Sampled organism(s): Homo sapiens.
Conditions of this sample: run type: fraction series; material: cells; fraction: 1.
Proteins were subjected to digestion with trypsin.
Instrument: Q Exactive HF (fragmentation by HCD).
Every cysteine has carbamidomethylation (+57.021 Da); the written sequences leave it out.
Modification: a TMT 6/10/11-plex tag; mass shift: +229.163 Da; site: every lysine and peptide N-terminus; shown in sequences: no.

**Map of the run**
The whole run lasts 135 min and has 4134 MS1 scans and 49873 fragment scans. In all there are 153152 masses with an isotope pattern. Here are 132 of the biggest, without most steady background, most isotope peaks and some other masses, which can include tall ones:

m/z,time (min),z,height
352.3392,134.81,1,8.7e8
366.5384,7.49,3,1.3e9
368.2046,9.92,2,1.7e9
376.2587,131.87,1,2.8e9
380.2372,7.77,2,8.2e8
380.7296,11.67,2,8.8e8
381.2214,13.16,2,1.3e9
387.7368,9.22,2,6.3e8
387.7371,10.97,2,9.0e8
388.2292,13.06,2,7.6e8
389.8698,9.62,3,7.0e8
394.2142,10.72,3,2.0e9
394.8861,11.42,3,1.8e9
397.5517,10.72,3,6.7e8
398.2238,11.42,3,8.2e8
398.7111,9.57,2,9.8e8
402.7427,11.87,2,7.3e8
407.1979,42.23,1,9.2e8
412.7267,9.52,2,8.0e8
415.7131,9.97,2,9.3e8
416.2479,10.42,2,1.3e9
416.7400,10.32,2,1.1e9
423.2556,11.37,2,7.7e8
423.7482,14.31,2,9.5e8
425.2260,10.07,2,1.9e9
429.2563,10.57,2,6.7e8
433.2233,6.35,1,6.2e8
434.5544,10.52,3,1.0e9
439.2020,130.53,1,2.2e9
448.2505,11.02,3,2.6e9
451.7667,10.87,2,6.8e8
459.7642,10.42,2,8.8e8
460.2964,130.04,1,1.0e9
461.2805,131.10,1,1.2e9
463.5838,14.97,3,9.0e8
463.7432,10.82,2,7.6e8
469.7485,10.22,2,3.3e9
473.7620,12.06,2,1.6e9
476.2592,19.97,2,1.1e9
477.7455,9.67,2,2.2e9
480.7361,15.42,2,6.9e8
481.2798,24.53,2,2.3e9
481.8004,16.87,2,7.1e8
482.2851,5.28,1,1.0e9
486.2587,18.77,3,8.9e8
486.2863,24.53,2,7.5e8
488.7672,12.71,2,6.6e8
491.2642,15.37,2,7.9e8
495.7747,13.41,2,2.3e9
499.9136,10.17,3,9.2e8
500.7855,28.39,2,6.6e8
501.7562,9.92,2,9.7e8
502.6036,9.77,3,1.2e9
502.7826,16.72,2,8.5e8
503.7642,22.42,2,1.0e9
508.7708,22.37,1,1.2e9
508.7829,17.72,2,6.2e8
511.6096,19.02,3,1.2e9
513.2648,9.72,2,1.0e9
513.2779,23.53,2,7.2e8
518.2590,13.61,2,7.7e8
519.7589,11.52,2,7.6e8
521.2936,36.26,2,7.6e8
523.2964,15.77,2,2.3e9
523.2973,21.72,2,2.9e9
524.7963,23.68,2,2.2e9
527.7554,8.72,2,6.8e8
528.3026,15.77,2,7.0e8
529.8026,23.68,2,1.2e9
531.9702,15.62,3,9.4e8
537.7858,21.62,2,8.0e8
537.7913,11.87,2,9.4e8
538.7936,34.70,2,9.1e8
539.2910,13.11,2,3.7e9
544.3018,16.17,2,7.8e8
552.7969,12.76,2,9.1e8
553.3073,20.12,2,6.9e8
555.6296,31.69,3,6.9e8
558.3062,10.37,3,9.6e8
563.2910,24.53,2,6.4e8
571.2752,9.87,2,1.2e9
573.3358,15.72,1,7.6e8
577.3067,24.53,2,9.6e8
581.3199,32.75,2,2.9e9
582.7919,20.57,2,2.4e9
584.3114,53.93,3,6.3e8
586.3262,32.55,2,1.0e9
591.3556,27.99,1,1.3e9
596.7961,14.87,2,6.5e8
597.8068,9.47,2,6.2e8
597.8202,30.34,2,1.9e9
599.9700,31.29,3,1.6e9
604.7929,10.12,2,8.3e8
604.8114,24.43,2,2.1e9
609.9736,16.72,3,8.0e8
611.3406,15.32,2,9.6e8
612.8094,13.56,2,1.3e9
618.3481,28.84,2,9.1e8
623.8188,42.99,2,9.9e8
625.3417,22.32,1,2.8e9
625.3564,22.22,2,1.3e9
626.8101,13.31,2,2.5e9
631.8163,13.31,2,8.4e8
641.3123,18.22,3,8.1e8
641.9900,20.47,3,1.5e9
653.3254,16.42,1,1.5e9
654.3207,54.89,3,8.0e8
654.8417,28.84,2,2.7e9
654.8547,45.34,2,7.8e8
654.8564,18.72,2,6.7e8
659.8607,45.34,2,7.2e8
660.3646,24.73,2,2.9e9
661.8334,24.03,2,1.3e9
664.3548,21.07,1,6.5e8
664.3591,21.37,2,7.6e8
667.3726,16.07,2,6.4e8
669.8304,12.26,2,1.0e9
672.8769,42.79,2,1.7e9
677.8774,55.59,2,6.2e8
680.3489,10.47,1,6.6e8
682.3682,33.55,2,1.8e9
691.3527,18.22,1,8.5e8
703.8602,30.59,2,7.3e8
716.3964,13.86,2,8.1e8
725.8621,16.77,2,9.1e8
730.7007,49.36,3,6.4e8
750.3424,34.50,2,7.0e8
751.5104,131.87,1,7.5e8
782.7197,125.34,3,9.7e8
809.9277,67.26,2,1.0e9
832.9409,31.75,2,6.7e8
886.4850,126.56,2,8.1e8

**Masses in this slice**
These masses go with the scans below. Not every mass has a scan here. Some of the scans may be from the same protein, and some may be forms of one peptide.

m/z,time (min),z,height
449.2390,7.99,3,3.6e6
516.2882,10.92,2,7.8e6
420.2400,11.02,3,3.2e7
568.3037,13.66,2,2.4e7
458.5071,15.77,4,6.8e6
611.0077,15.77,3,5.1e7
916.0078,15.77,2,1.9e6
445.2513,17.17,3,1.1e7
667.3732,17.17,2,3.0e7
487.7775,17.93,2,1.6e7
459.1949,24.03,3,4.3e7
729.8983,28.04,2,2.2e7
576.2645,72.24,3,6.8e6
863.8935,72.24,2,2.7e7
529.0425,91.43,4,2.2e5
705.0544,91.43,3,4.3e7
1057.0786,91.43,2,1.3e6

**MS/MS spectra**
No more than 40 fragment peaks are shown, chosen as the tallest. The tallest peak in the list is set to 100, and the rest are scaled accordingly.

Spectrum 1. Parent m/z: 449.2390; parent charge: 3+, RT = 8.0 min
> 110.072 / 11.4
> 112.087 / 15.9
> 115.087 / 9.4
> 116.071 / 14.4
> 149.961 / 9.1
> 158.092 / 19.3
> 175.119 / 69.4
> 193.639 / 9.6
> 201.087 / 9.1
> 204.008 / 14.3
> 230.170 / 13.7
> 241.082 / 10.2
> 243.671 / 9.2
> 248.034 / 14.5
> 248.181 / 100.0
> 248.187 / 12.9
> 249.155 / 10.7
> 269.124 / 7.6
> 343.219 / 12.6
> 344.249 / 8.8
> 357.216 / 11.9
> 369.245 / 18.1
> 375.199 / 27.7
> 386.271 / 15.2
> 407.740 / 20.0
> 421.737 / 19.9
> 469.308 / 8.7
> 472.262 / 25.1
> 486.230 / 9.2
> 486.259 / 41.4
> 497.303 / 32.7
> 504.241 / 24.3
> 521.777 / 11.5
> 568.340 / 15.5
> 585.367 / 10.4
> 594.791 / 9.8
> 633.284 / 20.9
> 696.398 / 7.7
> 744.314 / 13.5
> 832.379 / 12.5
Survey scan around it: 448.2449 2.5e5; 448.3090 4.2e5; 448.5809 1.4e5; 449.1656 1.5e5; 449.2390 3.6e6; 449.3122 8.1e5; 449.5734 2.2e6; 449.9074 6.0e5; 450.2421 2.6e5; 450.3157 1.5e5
Likeliest peptide: RQAQEEAER, almost certain, 99%
Source protein: Plectin (PLEC, Q15149)
Ion assignments:
  112.087 immonium R-NH3
  158.092 y1-NH3
  175.119 y1
  193.639 b1++
  201.087 EA internal
  230.170 cleaved tag
  249.155 b2-NH3++
  357.216 b4++
  375.199 y3
  386.271 b1
  421.737 b5++
  486.230 y4-H2O
  486.259 b6++
  497.303 b2-NH3
  504.241 y4
  521.777 b7++
  568.340 b3-NH3
  585.367 b3
  633.284 y5
  696.398 b4-NH3
  744.314 y6-NH3
  832.379 y7

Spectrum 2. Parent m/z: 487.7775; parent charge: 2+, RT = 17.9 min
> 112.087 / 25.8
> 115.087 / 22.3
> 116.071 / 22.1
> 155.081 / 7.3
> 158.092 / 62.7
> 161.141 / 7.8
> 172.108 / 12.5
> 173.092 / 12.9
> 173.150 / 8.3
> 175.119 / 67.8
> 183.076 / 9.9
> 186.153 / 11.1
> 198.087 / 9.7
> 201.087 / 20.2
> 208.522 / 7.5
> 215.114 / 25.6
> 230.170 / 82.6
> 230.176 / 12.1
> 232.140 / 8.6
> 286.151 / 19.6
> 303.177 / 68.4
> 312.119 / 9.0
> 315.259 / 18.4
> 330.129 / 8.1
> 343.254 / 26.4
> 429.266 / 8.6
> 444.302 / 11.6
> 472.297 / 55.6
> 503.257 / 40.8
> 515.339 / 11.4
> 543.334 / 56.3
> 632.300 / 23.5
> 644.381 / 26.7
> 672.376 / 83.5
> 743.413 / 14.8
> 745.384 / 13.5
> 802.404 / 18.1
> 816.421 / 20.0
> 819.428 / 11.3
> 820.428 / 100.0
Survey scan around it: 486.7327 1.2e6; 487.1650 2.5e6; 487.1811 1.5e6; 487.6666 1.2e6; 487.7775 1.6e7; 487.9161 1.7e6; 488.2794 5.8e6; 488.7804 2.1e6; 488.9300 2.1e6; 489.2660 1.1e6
Likeliest peptide: LEAEAGR, almost certain, 99%
Source protein: Plectin (PLEC, Q15149) (or a close relative)
Ion assignments:
  112.087 immonium R-NH3
  158.092 y1-NH3
  173.092 EA-CO internal
  175.119 y1
  183.076 EA-H2O internal
  201.087 EA internal
  215.114 y2-NH3
  230.170 cleaved tag
  232.140 y2
  286.151 y3-NH3
  303.177 y3
  312.119 EAE-H2O internal
  315.259 a1
  330.129 EAE internal
  343.254 b1
  444.302 a2
  472.297 b2
  503.257 y5
  515.339 a3
  543.334 b3
  632.300 y6
  644.381 a4
  672.376 b4
  743.413 b5

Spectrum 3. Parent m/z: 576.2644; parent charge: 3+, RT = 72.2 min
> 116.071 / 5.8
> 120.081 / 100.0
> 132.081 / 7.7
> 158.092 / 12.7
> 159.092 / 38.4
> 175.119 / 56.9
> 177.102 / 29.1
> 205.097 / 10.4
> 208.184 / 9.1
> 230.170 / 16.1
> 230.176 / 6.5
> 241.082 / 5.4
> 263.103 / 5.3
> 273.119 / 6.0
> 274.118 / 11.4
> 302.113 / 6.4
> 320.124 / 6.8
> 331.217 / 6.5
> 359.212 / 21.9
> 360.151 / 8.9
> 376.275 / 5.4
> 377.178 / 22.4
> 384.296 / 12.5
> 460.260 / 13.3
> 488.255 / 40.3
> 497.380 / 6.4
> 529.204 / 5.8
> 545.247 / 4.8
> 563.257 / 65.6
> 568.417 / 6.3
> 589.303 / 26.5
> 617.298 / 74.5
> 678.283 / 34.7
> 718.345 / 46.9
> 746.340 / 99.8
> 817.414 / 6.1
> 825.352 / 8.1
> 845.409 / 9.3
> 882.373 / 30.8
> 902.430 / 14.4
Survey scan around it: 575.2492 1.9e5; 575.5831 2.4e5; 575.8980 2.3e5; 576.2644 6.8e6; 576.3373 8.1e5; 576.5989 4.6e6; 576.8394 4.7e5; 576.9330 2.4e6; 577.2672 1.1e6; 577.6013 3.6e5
Likeliest peptide: EEEEVGFDWSDR, almost certain, 99%
Source protein: Plectin (PLEC, Q15149)
Ion assignments:
  120.081 immonium F
  158.092 y1-NH3
  159.092 immonium W
  175.119 y1
  177.102 GF-CO internal
  205.097 GF internal
  230.170 cleaved tag
  263.103 FD internal
  273.119 y2-NH3
  274.118 WS internal
  302.113 DW internal
  320.124 GFD internal
  331.217 a1
  359.212 b1
  360.151 y3-NH3
  377.178 y3
  460.260 a2
  488.255 b2
  545.247 y4-H2O
  563.257 y4
  589.303 a3
  617.298 b3
  678.283 y5
  718.345 a4
  746.340 b4
  817.414 a5
  825.352 y6
  845.409 b5
  882.373 y7
  902.430 b6

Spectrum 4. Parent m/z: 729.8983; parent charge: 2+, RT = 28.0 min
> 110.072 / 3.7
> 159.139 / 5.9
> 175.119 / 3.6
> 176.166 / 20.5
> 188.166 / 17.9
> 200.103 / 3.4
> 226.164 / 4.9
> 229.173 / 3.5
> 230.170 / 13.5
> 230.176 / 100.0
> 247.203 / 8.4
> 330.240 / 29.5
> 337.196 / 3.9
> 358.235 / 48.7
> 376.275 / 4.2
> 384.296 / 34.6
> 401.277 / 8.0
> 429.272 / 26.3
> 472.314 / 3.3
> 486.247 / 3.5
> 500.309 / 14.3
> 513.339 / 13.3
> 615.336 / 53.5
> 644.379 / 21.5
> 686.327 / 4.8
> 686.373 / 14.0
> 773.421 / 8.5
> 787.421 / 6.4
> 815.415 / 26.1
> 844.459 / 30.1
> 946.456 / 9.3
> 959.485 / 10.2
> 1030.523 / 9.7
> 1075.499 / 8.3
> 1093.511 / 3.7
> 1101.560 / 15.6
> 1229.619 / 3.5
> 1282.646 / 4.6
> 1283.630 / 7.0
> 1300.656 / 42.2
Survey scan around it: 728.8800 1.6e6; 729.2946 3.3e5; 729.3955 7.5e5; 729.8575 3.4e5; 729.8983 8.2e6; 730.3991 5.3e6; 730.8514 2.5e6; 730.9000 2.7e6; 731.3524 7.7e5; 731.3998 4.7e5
Likeliest peptide: QAQEEAERLR, about even, 45%
Source protein: Plectin (PLEC, Q15149), if the peptide is right
Ion assignments:
  175.119 y1
  230.170 cleaved tag
  330.240 a1
  358.235 b1
  401.277 a2
  429.272 b2
  644.379 y5
  686.373 b4
  773.421 y6
  815.415 b5
  1030.523 y8
  1101.560 y9

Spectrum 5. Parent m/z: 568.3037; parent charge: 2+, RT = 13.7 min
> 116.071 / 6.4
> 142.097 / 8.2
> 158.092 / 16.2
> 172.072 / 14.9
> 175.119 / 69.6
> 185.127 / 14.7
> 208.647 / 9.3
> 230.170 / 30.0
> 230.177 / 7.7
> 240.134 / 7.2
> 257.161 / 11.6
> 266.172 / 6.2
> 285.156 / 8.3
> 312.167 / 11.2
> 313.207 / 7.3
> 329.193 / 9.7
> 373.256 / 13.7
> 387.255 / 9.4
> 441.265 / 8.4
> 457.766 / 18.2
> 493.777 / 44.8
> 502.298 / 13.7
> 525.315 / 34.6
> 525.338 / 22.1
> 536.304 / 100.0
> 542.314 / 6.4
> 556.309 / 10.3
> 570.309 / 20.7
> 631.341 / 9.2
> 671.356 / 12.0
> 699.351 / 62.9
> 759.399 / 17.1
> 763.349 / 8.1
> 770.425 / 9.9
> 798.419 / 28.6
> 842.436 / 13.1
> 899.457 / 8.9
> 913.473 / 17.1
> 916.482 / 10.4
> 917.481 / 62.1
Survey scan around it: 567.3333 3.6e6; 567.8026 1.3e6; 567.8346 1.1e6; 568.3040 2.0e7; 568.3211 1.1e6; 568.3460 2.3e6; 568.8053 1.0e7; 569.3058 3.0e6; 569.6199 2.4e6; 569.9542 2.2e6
Likeliest peptide: M(ox)QEEVVR, almost certain, 99%
Source protein: Plectin (PLEC, Q15149)
Ion assignments:
  158.092 y1-NH3
  175.119 y1
  230.170 cleaved tag
  257.161 y2-NH3
  373.256 y3
  441.265 b2-CH4SO
  502.298 y4
  536.304 p-CH4SO++
  570.309 b3-CH4SO
  631.341 y5
  699.351 b4-CH4SO
  759.399 y6
  763.349 b4
  798.419 b5-CH4SO

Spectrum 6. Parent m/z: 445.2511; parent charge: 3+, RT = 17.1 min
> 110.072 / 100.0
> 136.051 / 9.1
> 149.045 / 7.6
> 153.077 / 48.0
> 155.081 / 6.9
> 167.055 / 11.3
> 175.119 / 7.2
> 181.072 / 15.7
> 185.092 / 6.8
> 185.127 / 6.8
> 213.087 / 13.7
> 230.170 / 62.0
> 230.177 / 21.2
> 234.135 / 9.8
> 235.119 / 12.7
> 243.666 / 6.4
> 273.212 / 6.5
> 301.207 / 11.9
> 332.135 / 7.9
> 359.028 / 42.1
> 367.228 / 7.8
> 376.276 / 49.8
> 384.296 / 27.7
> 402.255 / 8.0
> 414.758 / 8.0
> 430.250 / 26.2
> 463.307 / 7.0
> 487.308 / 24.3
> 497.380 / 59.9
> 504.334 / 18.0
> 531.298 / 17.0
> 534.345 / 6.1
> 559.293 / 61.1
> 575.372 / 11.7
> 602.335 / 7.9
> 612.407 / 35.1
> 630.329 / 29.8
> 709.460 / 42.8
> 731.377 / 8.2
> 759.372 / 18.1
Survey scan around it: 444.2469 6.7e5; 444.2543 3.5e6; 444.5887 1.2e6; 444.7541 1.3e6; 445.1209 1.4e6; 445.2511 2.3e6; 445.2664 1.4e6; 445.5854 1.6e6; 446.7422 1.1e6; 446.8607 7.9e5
Likeliest peptide: AEEAEAQK, almost certain, 99%
Source protein: Plectin (PLEC, Q15149)
Ion assignments:
  230.170 cleaved tag
  273.212 a1
  301.207 b1
  376.276 y1
  402.255 a2
  430.250 b2
  487.308 y2-NH3
  504.334 y2
  531.298 a3
  559.293 b3
  575.372 y3
  602.335 a4
  630.329 b4
  731.377 a5
  759.372 b5

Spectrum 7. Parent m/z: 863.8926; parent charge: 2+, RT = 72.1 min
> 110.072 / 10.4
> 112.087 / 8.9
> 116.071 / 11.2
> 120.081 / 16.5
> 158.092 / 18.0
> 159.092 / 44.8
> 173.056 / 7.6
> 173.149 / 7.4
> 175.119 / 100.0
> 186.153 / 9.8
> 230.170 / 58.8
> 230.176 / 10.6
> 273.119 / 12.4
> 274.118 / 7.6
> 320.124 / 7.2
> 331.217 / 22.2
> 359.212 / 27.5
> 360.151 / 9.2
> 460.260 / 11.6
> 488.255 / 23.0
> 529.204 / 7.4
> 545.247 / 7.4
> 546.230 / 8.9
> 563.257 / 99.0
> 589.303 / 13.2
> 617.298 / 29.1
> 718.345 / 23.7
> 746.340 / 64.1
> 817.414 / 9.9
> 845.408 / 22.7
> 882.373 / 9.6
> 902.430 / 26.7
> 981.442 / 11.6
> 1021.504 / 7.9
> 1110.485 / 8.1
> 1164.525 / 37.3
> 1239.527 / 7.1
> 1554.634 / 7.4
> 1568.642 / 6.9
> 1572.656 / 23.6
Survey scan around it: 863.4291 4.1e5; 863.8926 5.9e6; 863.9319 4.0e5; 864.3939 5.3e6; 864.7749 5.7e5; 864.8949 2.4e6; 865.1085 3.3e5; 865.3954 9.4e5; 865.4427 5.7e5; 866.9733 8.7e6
The same neutral mass as scan 3, at another charge and at about the same time. Recurring here: scan 3's b2, b3, b4, b5, b6, y1, y4 and y7.
Likeliest peptide: EEEEVGFDWSDR, almost certain, 99%
Source protein: Plectin (PLEC, Q15149)
Ion assignments:
  112.087 immonium R-NH3
  120.081 immonium F
  158.092 y1-NH3
  159.092 immonium W
  175.119 y1
  230.170 cleaved tag
  273.119 y2-NH3
  274.118 WS internal
  320.124 GFD internal
  331.217 a1
  359.212 b1
  360.151 y3-NH3
  460.260 a2
  488.255 b2
  545.247 y4-H2O
  546.230 y4-NH3
  563.257 y4
  589.303 a3
  617.298 b3
  718.345 a4
  746.340 b4
  817.414 a5
  845.408 b5
  882.373 y7
  902.430 b6
  981.442 y8
  1110.485 y9
  1164.525 b8
  1239.527 y10

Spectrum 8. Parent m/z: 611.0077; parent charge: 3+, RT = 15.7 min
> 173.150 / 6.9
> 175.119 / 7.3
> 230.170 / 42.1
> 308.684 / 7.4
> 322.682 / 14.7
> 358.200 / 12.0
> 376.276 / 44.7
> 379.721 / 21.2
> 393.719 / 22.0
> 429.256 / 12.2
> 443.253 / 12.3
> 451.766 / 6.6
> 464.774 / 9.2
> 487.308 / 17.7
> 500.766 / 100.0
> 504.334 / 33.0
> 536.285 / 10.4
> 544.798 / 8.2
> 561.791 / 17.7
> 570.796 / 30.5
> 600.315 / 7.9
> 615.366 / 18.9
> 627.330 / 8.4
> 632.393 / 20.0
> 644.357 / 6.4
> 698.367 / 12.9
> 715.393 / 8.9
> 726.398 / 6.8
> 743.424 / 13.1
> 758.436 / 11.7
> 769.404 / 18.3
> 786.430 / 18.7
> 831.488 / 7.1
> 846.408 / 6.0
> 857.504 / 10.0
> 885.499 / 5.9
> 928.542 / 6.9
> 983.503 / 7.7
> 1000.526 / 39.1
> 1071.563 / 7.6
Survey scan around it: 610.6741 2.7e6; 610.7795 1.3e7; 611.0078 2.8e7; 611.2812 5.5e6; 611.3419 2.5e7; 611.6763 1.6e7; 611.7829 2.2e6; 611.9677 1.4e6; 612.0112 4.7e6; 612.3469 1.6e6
Likeliest peptide: REEAAVDAQQQK, almost certain, 99%
Source protein: Plectin (PLEC, Q15149)
Ion assignments:
  230.170 cleaved tag
  322.682 b3++
  358.200 b4++
  376.276 y1
  393.719 b5++
  443.253 b6++
  487.308 y2-NH3
  500.766 b7++
  504.334 y2
  536.285 b8++
  600.315 b9++
  615.366 y3-NH3
  627.330 b3-NH3
  632.393 y3
  644.357 b3
  698.367 b4-NH3
  715.393 b4
  743.424 y4-NH3
  758.436 a5
  769.404 b5-NH3
  786.430 b5
  831.488 y5
  857.504 a6
  885.499 b6
  983.503 b7-NH3
  1000.526 b7
  1071.563 b8

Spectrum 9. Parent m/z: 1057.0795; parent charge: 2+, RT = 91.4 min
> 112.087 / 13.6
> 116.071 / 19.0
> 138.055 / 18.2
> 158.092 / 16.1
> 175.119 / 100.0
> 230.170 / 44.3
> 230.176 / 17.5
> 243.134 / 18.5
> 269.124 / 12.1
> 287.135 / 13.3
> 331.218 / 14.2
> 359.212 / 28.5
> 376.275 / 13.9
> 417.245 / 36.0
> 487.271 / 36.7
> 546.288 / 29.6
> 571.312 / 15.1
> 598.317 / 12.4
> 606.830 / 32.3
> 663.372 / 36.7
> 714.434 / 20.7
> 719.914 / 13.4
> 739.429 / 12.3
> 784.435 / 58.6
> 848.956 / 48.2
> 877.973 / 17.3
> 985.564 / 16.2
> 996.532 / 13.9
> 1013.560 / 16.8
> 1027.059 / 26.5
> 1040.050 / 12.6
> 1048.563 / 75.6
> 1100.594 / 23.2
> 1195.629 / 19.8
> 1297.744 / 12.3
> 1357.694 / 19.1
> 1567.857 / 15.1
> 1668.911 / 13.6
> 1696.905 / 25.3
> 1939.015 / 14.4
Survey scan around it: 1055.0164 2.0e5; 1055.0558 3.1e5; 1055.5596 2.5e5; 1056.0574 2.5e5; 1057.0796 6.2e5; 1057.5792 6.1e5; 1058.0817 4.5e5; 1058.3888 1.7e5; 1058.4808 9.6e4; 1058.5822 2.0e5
Likeliest peptide: EQLRQEQALLEEIER, almost certain, 99%
Source protein: Plectin (PLEC, Q15149)
Ion assignments:
  112.087 immonium R-NH3
  158.092 y1-NH3
  175.119 y1
  230.170 cleaved tag
  243.134 LE internal
  287.135 y2-NH3
  331.218 a1
  359.212 b1
  417.245 y3
  487.271 b2
  546.288 y4
  571.312 b7++
  598.317 b8-NH3++
  606.830 b8++
  663.372 b9++
  719.914 b10++
  739.429 b4-NH3
  784.435 b11++
  848.956 b12++
  877.973 y14++
  985.564 a6
  996.532 b6-NH3
  1013.560 b6
  1048.563 p-NH3++
  1100.594 y9
  1195.629 b8-NH3
  1357.694 y11
  1567.857 b11
  1668.911 a12
  1696.905 b12
  1939.015 b14

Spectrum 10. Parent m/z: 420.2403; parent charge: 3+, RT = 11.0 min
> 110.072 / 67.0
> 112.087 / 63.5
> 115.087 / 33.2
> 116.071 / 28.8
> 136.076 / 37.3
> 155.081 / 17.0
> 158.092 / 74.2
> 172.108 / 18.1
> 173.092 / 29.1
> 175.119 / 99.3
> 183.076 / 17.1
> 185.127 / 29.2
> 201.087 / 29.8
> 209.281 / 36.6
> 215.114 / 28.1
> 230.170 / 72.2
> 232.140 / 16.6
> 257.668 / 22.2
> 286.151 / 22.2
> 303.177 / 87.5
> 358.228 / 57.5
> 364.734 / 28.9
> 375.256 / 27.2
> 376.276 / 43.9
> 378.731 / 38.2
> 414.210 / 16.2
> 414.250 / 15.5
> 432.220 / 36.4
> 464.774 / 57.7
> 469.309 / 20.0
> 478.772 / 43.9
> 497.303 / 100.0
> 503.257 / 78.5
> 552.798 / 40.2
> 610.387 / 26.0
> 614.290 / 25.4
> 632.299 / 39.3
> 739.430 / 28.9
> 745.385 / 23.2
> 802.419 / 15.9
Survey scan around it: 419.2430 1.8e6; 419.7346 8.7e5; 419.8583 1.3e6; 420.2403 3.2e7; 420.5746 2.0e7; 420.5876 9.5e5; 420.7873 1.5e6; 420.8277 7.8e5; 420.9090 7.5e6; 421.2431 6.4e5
Relative to scan 2, the neutral mass is about 284.16 Da heavier. The peaks in common include scan 2's y1, y2, y3, y5 and y6.
Likeliest peptide: QRLEAEAGR, almost certain, 99%
Source protein: Plectin (PLEC, Q15149)
Ion assignments:
  112.087 immonium R-NH3
  158.092 y1-NH3
  173.092 EA-CO internal
  175.119 y1
  183.076 EA-H2O internal
  201.087 EA internal
  215.114 y2-NH3
  230.170 cleaved tag
  232.140 y2
  257.668 b2++
  286.151 y3-NH3
  303.177 y3
  358.228 b1
  378.731 b4++
  414.210 y4-H2O
  414.250 b5++
  432.220 y4
  478.772 b6++
  497.303 b2-NH3
  503.257 y5
  610.387 b3-NH3
  614.290 y6-H2O
  632.299 y6
  739.430 b4-NH3
  745.385 y7

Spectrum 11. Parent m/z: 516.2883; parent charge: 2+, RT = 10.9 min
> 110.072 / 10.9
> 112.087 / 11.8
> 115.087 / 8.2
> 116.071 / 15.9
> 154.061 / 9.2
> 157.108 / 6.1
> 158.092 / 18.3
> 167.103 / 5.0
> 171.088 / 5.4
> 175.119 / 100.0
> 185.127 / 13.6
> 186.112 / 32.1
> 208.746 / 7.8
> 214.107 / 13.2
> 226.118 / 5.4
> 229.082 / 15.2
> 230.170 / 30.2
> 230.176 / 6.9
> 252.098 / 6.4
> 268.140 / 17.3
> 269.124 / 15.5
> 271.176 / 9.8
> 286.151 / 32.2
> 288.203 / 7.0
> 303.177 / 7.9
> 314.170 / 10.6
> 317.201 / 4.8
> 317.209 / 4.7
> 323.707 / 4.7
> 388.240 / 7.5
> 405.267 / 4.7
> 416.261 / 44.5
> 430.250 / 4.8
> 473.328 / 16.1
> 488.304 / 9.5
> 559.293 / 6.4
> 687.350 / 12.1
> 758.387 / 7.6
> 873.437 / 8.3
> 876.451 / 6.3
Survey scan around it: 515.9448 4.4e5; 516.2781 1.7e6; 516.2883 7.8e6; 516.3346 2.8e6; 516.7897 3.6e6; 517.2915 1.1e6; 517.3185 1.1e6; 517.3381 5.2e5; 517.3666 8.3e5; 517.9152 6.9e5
Likeliest peptide: AEEQAVR, more likely than not, 70%
Source protein: Plectin (PLEC, Q15149), if the peptide is right
Ion assignments:
  112.087 immonium R-NH3
  157.108 y1-H2O
  158.092 y1-NH3
  175.119 y1
  230.170 cleaved tag
  430.250 b2
  559.293 b3
  687.350 b4
  758.387 b5

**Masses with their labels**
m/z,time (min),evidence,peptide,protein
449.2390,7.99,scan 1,RQAQEEAER,PLEC
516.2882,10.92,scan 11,AEEQAVR (uncertain),"PLEC, if the peptide is right"
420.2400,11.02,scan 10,QRLEAEAGR,PLEC
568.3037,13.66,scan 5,M(ox)QEEVVR,PLEC
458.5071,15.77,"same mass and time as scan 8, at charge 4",REEAAVDAQQQK,PLEC
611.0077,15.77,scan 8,REEAAVDAQQQK,PLEC
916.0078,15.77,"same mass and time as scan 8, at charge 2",REEAAVDAQQQK,PLEC
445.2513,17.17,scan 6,AEEAEAQK,PLEC
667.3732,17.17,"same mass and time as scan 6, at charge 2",AEEAEAQK,PLEC
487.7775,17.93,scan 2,LEAEAGR,PLEC (or a close relative)
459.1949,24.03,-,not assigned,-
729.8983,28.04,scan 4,QAQEEAERLR (only a guess),"PLEC, if the peptide is right"
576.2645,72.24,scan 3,EEEEVGFDWSDR,PLEC
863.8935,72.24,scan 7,EEEEVGFDWSDR,PLEC
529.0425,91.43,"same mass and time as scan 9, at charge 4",EQLRQEQALLEEIER,PLEC
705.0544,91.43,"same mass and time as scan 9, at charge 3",EQLRQEQALLEEIER,PLEC
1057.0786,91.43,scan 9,EQLRQEQALLEEIER,PLEC

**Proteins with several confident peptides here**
- Scans 1, 2, 3, 5, 6, 7, 8, 9 and 10: 8 peptides of Plectin (PLEC, Q15149). These scans cover residues 773-784, 1383-1397, 1534-1552, 1619-1635 and 1924-1932 of its 4684 residues. 1 of the peptides could also come from a close relative. Scans 4 and 11 may belong here too.